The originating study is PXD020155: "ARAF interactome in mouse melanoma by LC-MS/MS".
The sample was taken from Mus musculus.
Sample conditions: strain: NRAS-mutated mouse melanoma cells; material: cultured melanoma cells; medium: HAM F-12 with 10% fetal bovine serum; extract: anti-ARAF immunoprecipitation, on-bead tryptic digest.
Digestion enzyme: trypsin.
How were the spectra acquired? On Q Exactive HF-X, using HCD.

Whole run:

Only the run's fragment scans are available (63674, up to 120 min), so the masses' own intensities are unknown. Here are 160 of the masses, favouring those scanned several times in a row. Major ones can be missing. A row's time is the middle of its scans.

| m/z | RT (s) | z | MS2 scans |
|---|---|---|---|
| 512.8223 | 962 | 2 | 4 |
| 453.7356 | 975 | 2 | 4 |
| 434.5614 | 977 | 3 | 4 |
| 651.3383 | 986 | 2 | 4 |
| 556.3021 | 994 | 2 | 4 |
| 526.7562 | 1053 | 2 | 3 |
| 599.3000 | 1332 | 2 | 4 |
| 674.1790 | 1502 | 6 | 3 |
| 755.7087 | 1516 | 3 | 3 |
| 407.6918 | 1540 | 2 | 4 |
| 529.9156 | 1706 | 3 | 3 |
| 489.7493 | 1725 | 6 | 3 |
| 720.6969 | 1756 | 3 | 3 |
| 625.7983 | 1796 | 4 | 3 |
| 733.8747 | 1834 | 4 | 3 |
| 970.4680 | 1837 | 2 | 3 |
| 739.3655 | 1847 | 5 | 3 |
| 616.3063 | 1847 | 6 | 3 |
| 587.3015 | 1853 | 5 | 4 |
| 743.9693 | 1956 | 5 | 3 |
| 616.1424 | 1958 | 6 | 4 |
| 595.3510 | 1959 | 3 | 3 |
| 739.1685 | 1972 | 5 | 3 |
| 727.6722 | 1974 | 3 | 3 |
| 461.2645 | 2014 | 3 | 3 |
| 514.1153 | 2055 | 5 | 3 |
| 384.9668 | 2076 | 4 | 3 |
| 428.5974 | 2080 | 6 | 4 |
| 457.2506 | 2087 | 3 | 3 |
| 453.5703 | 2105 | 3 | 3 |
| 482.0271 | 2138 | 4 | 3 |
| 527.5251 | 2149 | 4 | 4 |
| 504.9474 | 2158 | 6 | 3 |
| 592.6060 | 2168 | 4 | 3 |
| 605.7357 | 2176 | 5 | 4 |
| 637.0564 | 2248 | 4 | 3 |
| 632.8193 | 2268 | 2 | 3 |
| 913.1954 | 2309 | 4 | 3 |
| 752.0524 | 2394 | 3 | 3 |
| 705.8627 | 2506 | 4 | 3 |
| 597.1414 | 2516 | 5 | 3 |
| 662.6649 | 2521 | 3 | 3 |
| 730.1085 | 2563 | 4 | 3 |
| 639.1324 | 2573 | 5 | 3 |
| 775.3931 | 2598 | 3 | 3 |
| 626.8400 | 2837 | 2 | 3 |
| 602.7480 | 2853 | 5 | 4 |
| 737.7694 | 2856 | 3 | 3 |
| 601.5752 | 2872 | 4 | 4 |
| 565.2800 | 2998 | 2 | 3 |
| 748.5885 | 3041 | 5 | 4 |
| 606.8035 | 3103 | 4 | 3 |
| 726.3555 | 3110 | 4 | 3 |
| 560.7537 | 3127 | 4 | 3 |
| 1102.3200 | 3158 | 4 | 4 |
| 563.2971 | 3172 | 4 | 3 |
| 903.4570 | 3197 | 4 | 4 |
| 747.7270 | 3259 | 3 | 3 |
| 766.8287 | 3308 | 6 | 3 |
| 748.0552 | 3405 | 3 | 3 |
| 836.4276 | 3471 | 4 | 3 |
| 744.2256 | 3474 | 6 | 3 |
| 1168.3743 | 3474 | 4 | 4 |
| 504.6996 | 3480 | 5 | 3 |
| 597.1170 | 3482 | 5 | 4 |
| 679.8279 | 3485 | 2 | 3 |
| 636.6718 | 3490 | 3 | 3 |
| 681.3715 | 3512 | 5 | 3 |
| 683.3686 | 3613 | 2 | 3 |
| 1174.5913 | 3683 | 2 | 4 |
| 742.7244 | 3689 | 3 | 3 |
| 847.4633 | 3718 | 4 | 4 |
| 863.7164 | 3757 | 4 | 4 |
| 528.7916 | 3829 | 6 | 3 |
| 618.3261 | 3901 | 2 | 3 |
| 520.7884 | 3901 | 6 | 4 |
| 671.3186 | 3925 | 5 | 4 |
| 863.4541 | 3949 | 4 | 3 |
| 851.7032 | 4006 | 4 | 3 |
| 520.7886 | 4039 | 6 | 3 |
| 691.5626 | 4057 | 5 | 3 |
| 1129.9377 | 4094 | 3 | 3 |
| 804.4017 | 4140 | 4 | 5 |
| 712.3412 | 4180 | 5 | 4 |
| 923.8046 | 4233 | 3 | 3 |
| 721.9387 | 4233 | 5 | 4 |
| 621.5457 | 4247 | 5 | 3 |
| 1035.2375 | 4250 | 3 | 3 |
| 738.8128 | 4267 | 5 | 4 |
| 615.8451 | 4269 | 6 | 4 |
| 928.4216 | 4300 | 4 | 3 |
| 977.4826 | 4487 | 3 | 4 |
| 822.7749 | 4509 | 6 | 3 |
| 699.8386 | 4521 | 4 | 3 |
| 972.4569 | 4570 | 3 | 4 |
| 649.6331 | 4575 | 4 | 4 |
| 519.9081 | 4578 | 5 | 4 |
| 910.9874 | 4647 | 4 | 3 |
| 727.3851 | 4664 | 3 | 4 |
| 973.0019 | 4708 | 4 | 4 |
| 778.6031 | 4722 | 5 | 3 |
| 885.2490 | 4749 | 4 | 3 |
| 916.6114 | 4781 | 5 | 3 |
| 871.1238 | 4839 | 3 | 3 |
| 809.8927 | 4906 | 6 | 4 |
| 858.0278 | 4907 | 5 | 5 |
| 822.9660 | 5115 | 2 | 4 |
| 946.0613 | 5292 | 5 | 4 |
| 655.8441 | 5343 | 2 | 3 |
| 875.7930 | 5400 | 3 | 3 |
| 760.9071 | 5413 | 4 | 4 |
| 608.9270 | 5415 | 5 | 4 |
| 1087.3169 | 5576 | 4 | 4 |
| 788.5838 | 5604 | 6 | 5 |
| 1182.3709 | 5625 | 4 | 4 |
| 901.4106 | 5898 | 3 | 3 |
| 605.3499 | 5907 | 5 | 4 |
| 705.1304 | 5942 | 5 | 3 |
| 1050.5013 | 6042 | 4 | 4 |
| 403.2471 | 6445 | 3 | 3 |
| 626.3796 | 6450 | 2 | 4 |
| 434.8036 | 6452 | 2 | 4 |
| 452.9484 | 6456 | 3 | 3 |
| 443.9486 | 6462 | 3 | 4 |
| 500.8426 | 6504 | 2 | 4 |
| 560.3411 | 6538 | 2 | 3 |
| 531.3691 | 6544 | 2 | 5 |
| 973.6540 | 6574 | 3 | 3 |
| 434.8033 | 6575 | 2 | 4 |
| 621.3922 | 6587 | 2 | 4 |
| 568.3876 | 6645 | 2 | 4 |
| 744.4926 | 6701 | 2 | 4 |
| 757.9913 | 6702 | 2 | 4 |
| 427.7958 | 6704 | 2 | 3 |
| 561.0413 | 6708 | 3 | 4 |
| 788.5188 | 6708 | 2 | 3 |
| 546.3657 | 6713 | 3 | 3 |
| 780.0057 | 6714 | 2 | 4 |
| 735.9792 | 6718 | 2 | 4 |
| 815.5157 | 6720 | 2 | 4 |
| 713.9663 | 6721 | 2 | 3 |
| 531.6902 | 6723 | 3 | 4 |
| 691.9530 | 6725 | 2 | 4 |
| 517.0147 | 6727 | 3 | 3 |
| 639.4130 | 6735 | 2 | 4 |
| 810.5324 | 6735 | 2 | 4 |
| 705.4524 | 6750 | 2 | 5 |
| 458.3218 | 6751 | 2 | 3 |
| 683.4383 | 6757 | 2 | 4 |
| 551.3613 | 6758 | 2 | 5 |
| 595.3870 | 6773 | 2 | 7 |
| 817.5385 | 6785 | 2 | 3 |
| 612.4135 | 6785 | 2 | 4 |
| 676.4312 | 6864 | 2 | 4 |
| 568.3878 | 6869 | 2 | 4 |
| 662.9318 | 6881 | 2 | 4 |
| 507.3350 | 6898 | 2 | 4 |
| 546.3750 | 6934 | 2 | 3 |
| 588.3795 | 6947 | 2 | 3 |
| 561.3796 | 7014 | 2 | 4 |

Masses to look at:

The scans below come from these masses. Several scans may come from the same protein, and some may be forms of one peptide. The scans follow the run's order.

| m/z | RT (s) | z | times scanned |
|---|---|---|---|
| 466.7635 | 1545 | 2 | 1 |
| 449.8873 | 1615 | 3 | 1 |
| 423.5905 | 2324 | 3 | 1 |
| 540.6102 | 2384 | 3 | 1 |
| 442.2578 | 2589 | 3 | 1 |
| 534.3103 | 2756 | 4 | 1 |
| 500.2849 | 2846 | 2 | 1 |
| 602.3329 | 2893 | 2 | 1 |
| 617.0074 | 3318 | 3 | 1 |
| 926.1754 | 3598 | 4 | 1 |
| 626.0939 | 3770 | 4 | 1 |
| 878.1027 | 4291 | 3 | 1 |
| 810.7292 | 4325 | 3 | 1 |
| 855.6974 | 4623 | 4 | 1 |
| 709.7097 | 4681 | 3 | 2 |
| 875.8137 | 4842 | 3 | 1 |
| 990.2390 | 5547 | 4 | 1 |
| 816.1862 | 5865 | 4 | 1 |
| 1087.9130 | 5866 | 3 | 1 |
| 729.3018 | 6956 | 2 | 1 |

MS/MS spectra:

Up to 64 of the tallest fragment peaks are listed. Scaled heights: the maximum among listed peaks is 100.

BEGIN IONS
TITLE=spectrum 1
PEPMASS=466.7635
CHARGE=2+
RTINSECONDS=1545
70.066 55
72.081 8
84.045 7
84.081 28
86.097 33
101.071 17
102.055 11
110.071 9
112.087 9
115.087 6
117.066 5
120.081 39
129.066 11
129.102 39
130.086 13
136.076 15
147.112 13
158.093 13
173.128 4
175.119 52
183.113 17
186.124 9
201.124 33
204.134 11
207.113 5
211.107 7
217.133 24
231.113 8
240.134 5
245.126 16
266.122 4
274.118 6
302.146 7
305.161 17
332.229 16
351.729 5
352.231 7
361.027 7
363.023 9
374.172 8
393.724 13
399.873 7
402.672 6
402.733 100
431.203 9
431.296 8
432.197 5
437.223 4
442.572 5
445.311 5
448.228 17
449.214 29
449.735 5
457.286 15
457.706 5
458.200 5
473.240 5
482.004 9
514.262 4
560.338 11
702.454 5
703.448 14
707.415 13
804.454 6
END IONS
Assigned peaks:
402.733	y7 2+
70.066	imm(P)
129.102	y1-H2O
120.081	imm(F)
84.081	imm(K-NH3)
101.071	a2
332.229	y3
147.112	y1
707.415	y6
393.724	y7-H2O 2+
130.086	y1-NH3
102.055	imm(E)
560.338	y5
204.134	y2
129.066	b2
186.124	y2-H2O
374.172	int PFE
431.296	y4
72.081	imm(V)
84.045	imm(E-H2O)
804.454	y7
473.240	int PFEV
Candidates, best first:
1. GAPFEVKGK: 0.99
Protein: Aminoacyl tRNA synthase complex-interacting multifunctional protein 1 (Aimp1, P31230)

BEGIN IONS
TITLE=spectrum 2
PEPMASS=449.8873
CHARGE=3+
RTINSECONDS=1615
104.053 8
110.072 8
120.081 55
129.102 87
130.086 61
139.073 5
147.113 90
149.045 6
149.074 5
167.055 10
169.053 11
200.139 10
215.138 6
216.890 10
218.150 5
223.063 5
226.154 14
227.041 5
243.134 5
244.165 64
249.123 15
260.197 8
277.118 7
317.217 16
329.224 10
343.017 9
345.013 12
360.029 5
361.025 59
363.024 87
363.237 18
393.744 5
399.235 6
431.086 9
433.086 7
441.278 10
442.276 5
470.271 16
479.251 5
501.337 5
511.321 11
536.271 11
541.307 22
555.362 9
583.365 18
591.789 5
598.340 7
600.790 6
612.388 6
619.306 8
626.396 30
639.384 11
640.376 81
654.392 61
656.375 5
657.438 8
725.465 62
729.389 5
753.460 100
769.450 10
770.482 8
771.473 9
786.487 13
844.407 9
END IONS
Assigned peaks:
147.113	y1
129.102	y1-H2O
130.086	y1-NH3
120.081	imm(F)
249.123	a2
536.271	y9 2+
200.139	y2-H2O
844.407	y7
104.053	imm(M)
110.072	imm(H)
598.340	y5
277.118	b2
600.790	y10 2+
479.251	y8 2+
218.150	y2
591.789	y10-H2O 2+
Candidates, best first:
1. FENLDMSHRAK: 0.99
Protein: RNA-binding protein 15 (Rbm15, Q0VBL3)

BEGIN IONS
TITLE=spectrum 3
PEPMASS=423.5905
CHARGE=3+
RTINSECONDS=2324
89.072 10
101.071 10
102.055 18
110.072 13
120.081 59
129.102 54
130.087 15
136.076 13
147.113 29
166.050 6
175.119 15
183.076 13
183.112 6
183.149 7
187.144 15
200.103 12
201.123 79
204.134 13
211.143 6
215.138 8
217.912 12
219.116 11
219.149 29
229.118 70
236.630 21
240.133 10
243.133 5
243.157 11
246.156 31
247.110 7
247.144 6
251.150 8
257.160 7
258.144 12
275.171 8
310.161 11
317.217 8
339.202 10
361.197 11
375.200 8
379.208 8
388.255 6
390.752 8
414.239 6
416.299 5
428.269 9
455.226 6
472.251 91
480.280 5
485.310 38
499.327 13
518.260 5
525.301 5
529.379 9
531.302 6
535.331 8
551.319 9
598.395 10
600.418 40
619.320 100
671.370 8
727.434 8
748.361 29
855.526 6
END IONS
Assigned peaks:
129.102	y1-H2O
485.310	y4
147.113	y1
102.055	imm(E)
130.087	y1-NH3
183.076	b2-NH3
258.144	y2-NH3
200.103	b2
243.157	y4 2+
598.395	y5
101.071	imm(Q)
428.269	y7 2+
727.434	y6
275.171	y2
535.331	y9 2+
671.370	b6
257.160	y2-H2O
855.526	y7
388.255	y3
414.239	b4
525.301	b5-NH3
Candidates, best first:
1. AQTLKELPLQK: 0.99
Protein: Sorbin and SH3 domain-containing protein 1 (Sorbs1, Q62417)

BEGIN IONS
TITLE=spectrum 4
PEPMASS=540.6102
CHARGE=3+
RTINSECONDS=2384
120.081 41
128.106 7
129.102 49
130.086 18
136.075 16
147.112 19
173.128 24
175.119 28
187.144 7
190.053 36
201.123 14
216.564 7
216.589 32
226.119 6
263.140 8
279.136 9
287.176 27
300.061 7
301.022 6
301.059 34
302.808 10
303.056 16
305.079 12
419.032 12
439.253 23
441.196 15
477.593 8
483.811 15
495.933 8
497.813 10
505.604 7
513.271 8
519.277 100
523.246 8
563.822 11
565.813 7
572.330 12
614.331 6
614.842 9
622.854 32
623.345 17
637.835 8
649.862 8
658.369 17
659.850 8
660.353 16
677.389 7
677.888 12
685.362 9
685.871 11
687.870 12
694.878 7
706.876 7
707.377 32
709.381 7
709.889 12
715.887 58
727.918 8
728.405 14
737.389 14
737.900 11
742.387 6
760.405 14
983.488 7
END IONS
Assigned peaks:
519.277	prec-CH4SO 3+
715.887	y12 2+
190.053	b1
622.854	y10 2+
707.377	y12-NH3 2+
175.119	y1
287.176	y4 2+
439.253	y11 3+
658.369	y11 2+
305.079	b2
572.330	y9 2+
563.822	y9-NH3 2+
685.362	y5-NH3
649.862	y11-NH3 2+
477.593	y12 3+
706.876	y12-H2O 2+
Candidates, best first:
1. [Acetyl]-M[Oxidation]DATLTAREIRER: 0.80
Protein: Alanine--tRNA ligase, cytoplasmic (Aars1, Q8BGQ7), if the peptide is right

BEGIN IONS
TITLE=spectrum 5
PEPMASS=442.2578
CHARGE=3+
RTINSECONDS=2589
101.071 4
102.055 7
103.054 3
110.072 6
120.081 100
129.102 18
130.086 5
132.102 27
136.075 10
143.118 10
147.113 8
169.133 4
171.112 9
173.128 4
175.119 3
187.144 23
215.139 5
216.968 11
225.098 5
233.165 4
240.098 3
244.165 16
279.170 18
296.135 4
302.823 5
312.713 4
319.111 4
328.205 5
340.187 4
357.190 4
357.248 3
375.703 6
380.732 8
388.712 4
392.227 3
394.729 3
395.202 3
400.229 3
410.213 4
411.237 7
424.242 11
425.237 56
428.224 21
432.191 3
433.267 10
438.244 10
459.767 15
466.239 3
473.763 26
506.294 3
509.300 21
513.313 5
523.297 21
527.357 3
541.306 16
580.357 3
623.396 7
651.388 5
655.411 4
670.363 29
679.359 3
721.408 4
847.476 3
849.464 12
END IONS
Assigned peaks:
523.297	b5-H2O
428.224	b4
129.102	y1-H2O
244.165	y2
541.306	b5
147.113	y1
102.055	imm(E)
513.313	a5
328.205	y6 2+
130.086	y1-NH3
101.071	imm(Q)
410.213	b4-H2O
655.411	y6
357.190	b3
357.248	y3
527.357	y5
400.229	a4
Candidates, best first:
1. RAEALEQGILPK: 0.99
Protein: Cyclin-dependent kinase 7 (Cdk7, Q03147)

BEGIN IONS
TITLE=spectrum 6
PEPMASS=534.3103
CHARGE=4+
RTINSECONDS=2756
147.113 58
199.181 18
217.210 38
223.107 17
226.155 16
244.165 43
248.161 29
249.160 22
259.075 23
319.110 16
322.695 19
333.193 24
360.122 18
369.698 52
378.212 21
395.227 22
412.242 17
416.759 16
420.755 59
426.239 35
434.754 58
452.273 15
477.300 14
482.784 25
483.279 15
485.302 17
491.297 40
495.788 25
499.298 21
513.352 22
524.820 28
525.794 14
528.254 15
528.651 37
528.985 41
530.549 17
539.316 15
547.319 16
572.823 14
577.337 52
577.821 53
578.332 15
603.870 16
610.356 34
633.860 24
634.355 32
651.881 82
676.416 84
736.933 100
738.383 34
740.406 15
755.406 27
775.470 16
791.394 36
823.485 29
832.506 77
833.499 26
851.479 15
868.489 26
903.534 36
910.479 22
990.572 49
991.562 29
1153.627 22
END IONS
Assigned peaks: no ion series assigned
Candidates, best first: no peptide assigned

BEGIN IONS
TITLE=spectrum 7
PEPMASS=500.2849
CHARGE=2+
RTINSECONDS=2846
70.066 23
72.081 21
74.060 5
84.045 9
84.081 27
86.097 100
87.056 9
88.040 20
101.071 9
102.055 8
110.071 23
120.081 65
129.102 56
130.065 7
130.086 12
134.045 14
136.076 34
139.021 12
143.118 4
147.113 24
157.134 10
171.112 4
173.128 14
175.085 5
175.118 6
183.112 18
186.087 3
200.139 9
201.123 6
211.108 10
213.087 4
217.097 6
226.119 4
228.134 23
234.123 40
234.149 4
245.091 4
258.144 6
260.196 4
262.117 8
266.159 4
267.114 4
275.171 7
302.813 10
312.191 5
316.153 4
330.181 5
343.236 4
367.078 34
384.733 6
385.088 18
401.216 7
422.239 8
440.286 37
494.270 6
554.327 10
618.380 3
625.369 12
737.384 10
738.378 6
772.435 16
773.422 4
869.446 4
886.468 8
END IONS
Assigned peaks:
86.097	imm(L/I)
120.081	imm(F)
129.102	y1-H2O
234.123	int NF-CO
440.286	y4
84.081	imm(K-NH3)
147.113	y1
228.134	b2
70.066	imm(P)
72.081	imm(V)
772.435	y7
130.086	y1-NH3
625.369	y6
211.108	b2-NH3
554.327	y5
200.139	a2
87.056	imm(N)
262.117	int NF
886.468	y8
343.236	y3
869.446	y8-NH3
186.087	int AN
Candidates, best first:
1. LNFANPPVK: 0.99
Protein: Dual specificity mitogen-activated protein kinase kinase 4 (Map2k4, P47809)

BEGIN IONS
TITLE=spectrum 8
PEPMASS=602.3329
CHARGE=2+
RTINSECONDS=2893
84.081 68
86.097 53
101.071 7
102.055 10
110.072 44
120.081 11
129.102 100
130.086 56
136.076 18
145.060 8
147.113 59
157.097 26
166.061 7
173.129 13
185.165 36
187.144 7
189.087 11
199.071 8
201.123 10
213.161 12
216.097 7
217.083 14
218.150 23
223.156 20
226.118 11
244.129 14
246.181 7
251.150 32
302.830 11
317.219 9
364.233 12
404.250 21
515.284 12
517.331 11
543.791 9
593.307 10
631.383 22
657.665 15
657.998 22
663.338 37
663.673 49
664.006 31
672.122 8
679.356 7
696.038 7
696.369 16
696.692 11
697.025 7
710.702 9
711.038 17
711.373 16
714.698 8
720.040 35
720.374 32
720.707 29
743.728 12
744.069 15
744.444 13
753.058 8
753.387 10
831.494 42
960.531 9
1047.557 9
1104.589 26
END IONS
Assigned peaks:
129.102	a2
84.081	imm(K-NH3)
147.113	y1
130.086	y1-NH3
86.097	imm(L/I)
831.494	y8
1104.589	y11
157.097	b2
218.150	y2
631.383	y6
404.250	y4
244.129	b3
515.284	y10-H2O 2+
517.331	y5
226.118	b3-H2O
102.055	imm(E)
201.123	y2-NH3
317.219	y3
543.791	y11-H2O 2+
1047.557	y10
960.531	y9
Candidates, best first:
1. VGSESLNLSVAK: 0.99
Protein: DNA-directed RNA polymerase I subunit RPA49 (Polr1e, Q8K202)

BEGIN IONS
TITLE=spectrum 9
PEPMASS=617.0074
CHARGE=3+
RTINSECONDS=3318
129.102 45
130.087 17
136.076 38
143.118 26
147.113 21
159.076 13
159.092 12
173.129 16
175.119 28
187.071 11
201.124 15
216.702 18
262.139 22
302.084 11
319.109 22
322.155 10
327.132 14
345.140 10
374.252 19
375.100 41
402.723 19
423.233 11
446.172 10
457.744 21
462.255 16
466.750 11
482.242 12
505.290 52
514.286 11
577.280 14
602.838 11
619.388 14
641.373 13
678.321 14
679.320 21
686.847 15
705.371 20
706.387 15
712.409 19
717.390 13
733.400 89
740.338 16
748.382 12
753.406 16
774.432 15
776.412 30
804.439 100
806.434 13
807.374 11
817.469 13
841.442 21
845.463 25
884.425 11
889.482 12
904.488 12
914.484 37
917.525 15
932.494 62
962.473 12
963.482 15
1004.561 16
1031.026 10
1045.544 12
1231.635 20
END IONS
Assigned peaks:
804.439	y7
733.400	y6
932.494	b9
505.290	y4
914.484	b9-H2O
175.119	y1
845.463	b8
457.744	b9-H2O 2+
1231.635	b12
374.252	y3
402.723	y7 2+
1004.561	y9
173.129	int SL-CO
917.525	y8
774.432	b7
201.124	int SL
817.469	a8
159.076	int TG
466.750	b9 2+
187.071	int AD
514.286	b10-H2O 2+
423.233	b8 2+
Candidates, best first:
1. FQRAITGASLADIMAKR: 0.99
Protein: Large ribosomal subunit protein eL24 (Rpl24, Q8BP67)

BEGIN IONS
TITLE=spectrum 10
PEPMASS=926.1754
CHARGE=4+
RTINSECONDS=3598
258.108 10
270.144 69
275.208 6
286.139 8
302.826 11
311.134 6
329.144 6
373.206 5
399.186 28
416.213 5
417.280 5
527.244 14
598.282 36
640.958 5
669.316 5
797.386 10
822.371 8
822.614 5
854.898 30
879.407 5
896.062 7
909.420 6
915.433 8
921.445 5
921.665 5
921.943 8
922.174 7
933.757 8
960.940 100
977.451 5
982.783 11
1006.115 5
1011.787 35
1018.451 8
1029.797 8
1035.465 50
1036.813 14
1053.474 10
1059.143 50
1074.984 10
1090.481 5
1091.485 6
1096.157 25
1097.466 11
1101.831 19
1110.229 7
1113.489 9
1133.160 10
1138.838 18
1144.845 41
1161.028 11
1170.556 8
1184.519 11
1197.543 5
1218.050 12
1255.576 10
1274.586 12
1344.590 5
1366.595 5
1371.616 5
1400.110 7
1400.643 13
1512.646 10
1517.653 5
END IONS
Assigned peaks:
960.940	y18 2+
270.144	b3
1035.465	y30 3+
1059.143	y31 3+
1144.845	y33 3+
598.282	b6
1011.787	y29 3+
854.898	y16 2+
399.186	b4
1101.831	y32 3+
527.244	b5
1218.050	y23 2+
1274.586	y24 2+
1161.028	y22 2+
982.783	y28 3+
1074.984	y20 2+
797.386	y15 2+
258.108	int EQ
933.757	y27 3+
1018.451	y19 2+
286.139	int GVE
1400.110	y27 2+
329.144	int EQA
275.208	y2
311.134	int EQA-H2O
1197.543	b23 2+
1371.616	y26 2+
669.316	b7
640.958	y18 3+
921.665	prec-H2O 4+
417.280	y4
Candidates, best first:
1. [Acetyl]-AGVEQAASFGGHLNGDLDPDDREEGTSSTAEEAAKK: 0.99
Protein: Methionine aminopeptidase 2 (Metap2, O08663)

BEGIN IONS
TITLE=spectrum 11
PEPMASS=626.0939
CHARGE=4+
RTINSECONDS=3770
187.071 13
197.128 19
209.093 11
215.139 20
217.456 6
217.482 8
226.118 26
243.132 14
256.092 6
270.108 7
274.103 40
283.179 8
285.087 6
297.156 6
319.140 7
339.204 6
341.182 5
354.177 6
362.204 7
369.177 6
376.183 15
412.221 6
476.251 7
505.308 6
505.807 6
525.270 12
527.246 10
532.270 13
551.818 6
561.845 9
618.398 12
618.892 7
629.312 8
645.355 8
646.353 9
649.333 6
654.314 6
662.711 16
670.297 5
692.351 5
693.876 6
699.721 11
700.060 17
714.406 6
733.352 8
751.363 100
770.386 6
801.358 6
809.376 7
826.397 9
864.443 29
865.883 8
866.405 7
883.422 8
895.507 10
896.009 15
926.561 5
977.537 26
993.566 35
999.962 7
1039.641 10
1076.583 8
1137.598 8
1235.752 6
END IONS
Assigned peaks:
751.363	y7
274.103	b3
993.566	y19 2+
864.443	y8
977.537	y9
215.139	int EI-CO
197.128	int PV
662.711	y19 3+
376.183	y7 2+
896.009	y17 2+ M+1
243.132	int EI
187.071	int GE
525.270	y5
895.507	y17 2+
1076.583	y10
733.352	y7-H2O
319.140	y6-NH3 2+
362.204	y4
649.333	b13 2+
369.177	b4-H2O
256.092	b3-H2O
654.314	y6
Candidates, best first:
1. SGEIEPVSVKVGDKVLLPEYGGTK: 0.90
Protein: 10 kDa heat shock protein, mitochondrial (Hspe1, Q64433)

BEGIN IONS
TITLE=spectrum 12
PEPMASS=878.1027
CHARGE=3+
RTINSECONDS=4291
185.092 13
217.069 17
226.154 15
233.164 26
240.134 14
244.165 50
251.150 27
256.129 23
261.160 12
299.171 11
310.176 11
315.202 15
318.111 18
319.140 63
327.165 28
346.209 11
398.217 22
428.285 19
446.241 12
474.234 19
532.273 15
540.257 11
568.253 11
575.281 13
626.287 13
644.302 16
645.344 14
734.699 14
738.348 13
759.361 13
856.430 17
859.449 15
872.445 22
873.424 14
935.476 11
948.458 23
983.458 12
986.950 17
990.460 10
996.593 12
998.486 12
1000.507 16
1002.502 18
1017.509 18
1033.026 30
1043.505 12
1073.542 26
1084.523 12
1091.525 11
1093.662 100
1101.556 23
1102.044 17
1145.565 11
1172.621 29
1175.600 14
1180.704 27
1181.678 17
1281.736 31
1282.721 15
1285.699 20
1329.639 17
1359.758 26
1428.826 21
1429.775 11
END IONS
Assigned peaks:
244.165	y2
1033.026	y19 2+
1101.556	y20 2+
318.111	b3
986.950	b18 2+
226.154	y2-H2O
738.348	b7
1043.505	b19 2+
540.257	a5
568.253	b5
Candidates, best first:
1. MADLHAVPRGMYDGPVFDLTTTPK: 0.90
Protein: Dihydropyrimidinase-related protein 3 (Dpysl3, Q62188)

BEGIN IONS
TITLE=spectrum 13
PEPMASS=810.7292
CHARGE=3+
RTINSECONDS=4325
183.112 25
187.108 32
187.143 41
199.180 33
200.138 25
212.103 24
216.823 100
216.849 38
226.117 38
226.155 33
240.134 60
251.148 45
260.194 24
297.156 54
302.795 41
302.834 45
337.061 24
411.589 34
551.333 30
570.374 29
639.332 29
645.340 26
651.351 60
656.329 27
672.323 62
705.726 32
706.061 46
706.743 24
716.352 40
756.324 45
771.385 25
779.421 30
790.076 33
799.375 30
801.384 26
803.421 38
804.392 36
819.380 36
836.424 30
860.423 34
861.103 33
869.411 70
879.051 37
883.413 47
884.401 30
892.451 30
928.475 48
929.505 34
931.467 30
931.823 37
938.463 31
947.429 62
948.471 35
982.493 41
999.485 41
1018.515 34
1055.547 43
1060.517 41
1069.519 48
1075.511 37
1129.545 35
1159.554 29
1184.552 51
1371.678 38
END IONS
Assigned peaks:
869.411	y7
672.323	b6
947.429	b8
240.134	b2-H2O
1184.552	y10
1069.519	y9
756.324	y6
1060.517	b9
982.493	y8
819.380	b7
1129.545	b10-H2O
801.384	b7-H2O
Candidates, best first:
1. KEEVADFQLSVDSLLEDNNHK: 0.90
Protein: Probable arginine--tRNA ligase, mitochondrial (Rars2, Q3U186)

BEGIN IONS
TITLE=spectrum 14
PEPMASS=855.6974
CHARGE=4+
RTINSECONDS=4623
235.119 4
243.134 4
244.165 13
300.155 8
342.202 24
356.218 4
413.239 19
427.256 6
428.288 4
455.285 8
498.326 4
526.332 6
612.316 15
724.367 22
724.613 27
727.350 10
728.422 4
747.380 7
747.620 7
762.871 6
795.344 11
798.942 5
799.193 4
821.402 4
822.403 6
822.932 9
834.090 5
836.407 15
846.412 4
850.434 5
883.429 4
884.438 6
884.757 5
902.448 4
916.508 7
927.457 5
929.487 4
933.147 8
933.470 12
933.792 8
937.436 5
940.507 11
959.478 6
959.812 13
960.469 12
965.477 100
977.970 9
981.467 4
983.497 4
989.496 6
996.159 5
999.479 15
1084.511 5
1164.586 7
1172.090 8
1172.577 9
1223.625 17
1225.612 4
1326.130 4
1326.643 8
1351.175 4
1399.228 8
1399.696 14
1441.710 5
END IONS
Assigned peaks:
965.477	y27 3+
342.202	b3
1223.625	y11
612.316	y11 2+
244.165	y2
940.507	y8
455.285	b4
1172.090	y21 2+
959.478	y17 2+
427.256	int EILA
1441.710	y13
728.422	y6
356.218	int EIL
Candidates, best first:
1. VEILAPPNGSVPGDRITFDAFPGEPDKELNPK: 0.90
Protein: Aminoacyl tRNA synthase complex-interacting multifunctional protein 1 (Aimp1, P31230)

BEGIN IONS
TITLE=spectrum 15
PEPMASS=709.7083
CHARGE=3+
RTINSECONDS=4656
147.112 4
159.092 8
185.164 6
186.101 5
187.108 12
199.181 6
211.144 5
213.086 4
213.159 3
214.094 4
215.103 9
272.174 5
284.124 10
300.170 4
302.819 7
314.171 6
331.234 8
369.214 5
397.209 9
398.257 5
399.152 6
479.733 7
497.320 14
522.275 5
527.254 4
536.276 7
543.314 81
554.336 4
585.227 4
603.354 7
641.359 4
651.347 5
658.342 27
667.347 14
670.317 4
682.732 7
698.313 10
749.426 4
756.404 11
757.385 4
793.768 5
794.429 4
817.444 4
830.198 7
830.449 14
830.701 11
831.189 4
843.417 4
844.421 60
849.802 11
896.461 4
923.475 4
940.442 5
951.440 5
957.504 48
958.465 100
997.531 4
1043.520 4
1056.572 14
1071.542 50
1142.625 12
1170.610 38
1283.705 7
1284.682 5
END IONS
Assigned peaks:
958.465	b10
543.314	y5
844.421	y7
1071.542	b11
957.504	y8
1170.610	b12
658.342	y6
1056.572	y9
497.320	b5
756.404	b8
284.124	int PDA
397.209	int PDAL
159.092	imm(W)
331.234	y3
479.733	b10 2+
536.276	b11 2+
1283.705	b13
185.164	int LV-CO
399.152	int DPDA
940.442	b10-H2O
1284.682	y11
272.174	int IW-CO
554.336	b6
147.112	y1
213.086	int DP
300.170	int IW
213.159	int LV
Candidates, best first:
1. GRIAVGSDSDLVIWDPDALK: 0.99
Protein: Dihydropyrimidinase-related protein 3 (Dpysl3, Q62188)

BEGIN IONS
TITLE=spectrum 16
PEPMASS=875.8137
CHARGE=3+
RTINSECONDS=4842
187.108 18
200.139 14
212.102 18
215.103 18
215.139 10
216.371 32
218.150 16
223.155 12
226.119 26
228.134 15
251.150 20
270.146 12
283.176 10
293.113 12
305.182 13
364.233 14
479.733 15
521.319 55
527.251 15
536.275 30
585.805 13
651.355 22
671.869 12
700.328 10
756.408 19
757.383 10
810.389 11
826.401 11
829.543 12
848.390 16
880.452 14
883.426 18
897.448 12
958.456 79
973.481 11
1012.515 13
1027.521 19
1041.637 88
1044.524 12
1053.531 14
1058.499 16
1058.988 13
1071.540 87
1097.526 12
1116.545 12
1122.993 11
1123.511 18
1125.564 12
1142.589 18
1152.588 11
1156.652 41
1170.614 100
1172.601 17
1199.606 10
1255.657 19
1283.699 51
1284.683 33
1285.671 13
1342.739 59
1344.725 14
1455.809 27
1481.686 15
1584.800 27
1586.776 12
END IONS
Relative to scan 15, the neutral mass is about 498.32 Da heavier. The peaks in common include that scan's b8, b10, b10 2+, b11, b11 2+, b12 and b13. Moved by the same mass: that scan's y3 to 829.543 (y8 here), y5 to 1041.637 (y10 here), y6 to 1156.652 (y11 here), y7 to 1342.739 (y12 here), y8 to 1455.809 (y13 here).
Assigned peaks:
1170.614	b12
1041.637	y10
1071.540	b11
958.456	b10
1342.739	y12
521.319	y10 2+
1283.699	b13
1156.652	y11
1284.683	y24 2+
536.275	b11 2+
1455.809	y13
1584.800	b15
756.408	b8
187.108	int VS
218.150	y2
228.134	int AVG
479.733	b10 2+
1053.531	b11-H2O
200.139	y2-H2O
585.805	b12 2+
305.182	y3
829.543	y8
671.869	y12 2+
826.401	b9-NH3
1152.588	b12-H2O
Candidates, best first:
1. GRIAVGSDSDLVIWDPDALKIVSAK: 0.90
Protein: Dihydropyrimidinase-related protein 3 (Dpysl3, Q62188)

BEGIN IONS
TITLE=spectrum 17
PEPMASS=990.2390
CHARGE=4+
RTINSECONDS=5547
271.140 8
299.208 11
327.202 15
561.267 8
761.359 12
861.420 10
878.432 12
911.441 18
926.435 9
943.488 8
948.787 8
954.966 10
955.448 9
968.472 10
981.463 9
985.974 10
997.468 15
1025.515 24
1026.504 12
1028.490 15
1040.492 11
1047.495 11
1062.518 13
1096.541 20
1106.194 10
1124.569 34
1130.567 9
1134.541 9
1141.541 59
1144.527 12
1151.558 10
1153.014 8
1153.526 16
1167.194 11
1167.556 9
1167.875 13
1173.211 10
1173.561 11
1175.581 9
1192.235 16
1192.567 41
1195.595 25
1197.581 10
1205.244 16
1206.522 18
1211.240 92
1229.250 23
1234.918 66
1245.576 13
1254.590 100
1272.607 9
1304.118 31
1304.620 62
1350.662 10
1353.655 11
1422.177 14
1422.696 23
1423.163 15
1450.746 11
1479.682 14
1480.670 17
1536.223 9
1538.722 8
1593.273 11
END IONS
Assigned peaks:
1254.590	y21 2+
1211.240	y32 3+
1234.918	y33 3+
1304.620	y10
1141.541	y19 2+
1192.567	y31 3+ M+1
1304.118	y22 2+
1192.235	y31 3+
327.202	b4
1028.490	y17 2+
1422.177	y24 2+
1479.682	y25 2+
1245.576	y21-H2O 2+
761.359	y19 3+
1047.495	y8
299.208	a4
1353.655	y23 2+
1450.746	b15
861.420	y7
1173.211	y30 3+
985.974	prec-NH3 4+
1536.223	y26 2+
1175.581	y9
1272.607	y34 3+
1538.722	y12
Candidates, best first:
1. AALAGGTTMIIDHVVPEPESSLTEAYEKWREWADGK: 0.90
Protein: Dihydropyrimidinase-related protein 3 (Dpysl3, Q62188)

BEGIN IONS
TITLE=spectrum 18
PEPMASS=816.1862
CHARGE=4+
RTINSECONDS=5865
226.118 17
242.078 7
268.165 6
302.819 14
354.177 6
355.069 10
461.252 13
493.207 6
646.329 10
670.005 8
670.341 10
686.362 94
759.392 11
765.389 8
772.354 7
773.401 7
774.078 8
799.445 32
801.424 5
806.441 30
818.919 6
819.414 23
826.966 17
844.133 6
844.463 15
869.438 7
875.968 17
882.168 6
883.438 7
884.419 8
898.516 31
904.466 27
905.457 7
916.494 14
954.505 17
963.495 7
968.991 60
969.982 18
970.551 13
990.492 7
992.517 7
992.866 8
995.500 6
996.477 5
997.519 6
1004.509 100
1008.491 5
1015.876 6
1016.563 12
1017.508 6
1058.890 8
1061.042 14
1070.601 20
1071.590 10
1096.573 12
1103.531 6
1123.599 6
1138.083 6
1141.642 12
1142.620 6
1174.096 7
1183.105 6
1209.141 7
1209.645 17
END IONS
Assigned peaks:
1004.509	b19 2+
686.362	y5
968.991	b18 2+
799.445	y6
898.516	y7
904.466	b17 2+
819.414	b15 2+
1070.601	y9
1209.645	b11
875.968	b16 2+
226.118	int PQ
1061.042	b20 2+
461.252	y3
1141.642	y10
1096.573	b21 2+
670.341	b19 3+ M+1
646.329	b18 3+
670.005	b19 3+
1174.096	b23-NH3 2+
995.500	b19-H2O 2+
354.177	b4-H2O
1138.083	b22-H2O 2+
Candidates, best first:
1. AQTAPNKDVQREIADLGEALATAVIPQWQK: 0.90
Protein: Alanine--tRNA ligase, cytoplasmic (Aars1, Q8BGQ7)

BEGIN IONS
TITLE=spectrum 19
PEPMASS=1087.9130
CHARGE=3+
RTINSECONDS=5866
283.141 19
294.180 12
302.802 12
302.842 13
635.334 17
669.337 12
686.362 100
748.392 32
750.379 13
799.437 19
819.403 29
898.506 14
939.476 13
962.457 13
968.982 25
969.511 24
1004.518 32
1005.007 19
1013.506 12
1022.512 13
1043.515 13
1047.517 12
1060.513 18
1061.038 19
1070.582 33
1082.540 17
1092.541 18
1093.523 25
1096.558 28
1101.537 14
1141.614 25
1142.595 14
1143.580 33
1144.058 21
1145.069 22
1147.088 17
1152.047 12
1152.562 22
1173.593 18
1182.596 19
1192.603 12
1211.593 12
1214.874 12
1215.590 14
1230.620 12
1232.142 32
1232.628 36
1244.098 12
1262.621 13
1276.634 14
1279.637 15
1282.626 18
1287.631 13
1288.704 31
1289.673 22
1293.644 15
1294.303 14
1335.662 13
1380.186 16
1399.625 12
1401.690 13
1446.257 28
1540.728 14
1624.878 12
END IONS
Same neutral mass as scan 18, at another charge and at about the same time. Recurring here: that scan's b18 2+, b19 2+, b20 2+, b21 2+, y5, y6, y7 and y9.
Assigned peaks:
686.362	y5
1070.582	y9
1232.142	b24 2+
1004.518	b19 2+
1288.704	b25 2+
819.403	b15 2+
1096.558	b21 2+
1141.614	y10
968.982	b18 2+
283.141	b3-H2O
1182.596	b23 2+
799.437	y6
1061.038	b20 2+
1173.593	b23-H2O 2+
1147.088	b22 2+
898.506	y7
1624.878	y15
1192.603	b11-NH3
669.337	y5-NH3
Candidates, best first:
1. AQTAPNKDVQREIADLGEALATAVIPQWQK: 0.90
Protein: Alanine--tRNA ligase, cytoplasmic (Aars1, Q8BGQ7)

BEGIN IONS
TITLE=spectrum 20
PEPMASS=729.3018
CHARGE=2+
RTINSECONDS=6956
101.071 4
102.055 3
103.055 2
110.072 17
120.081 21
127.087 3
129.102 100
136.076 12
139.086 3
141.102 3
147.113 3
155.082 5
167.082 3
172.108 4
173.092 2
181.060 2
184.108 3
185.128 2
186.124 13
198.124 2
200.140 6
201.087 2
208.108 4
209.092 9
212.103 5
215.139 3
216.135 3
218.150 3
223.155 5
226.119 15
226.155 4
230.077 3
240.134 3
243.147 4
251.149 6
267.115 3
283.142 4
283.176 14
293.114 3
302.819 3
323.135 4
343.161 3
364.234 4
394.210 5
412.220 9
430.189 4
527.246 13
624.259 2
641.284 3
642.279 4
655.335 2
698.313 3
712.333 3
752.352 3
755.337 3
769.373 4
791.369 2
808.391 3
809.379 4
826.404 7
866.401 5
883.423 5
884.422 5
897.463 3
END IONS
Assigned peaks: no ion series assigned
Candidates, best first: not identified

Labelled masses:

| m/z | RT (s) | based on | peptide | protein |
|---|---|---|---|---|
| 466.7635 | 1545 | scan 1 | GAPFEVKGK | Aimp1 |
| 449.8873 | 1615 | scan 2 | FENLDMSHRAK | Rbm15 |
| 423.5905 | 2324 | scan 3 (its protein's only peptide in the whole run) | AQTLKELPLQK | Sorbs1 (rests on one peptide) |
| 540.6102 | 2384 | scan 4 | [Acetyl]-M[Oxidation]DATLTAREIRER (uncertain) | Aars1, if the peptide is right |
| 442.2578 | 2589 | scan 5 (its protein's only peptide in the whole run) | RAEALEQGILPK | Cdk7 (rests on one peptide) |
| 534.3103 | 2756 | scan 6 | unlabelled | - |
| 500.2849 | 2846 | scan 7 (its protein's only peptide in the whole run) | LNFANPPVK | Map2k4 (rests on one peptide) |
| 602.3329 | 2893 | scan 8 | VGSESLNLSVAK | Polr1e |
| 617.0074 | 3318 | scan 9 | FQRAITGASLADIMAKR | Rpl24 |
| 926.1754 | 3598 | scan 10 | [Acetyl]-AGVEQAASFGGHLNGDLDPDDREEGTSSTAEEAAKK | Metap2 |
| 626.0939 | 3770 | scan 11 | SGEIEPVSVKVGDKVLLPEYGGTK | Hspe1 |
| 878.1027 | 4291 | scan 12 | MADLHAVPRGMYDGPVFDLTTTPK | Dpysl3 |
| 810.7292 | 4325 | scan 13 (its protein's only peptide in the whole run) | KEEVADFQLSVDSLLEDNNHK | Rars2 (rests on one peptide) |
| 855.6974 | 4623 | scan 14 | VEILAPPNGSVPGDRITFDAFPGEPDKELNPK | Aimp1 |
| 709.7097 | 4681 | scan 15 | GRIAVGSDSDLVIWDPDALK | Dpysl3 |
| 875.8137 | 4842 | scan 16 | GRIAVGSDSDLVIWDPDALKIVSAK | Dpysl3 |
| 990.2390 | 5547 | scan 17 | AALAGGTTMIIDHVVPEPESSLTEAYEKWREWADGK | Dpysl3 |
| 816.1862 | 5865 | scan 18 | AQTAPNKDVQREIADLGEALATAVIPQWQK | Aars1 |
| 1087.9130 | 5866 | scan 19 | AQTAPNKDVQREIADLGEALATAVIPQWQK | Aars1 |
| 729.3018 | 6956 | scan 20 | unlabelled | - |

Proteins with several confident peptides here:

- Scans 1 and 14: 2 peptides of Aminoacyl tRNA synthase complex-interacting multifunctional protein 1 (Aimp1, P31230). These scans cover residues 234-265 and 288-296 of its 310 residues.
- Scans 12, 15, 16 and 17: 4 peptides of Dihydropyrimidinase-related protein 3 (Dpysl3, Q62188). These scans cover residues 95-130, 399-423 and 488-511 of its 570 residues.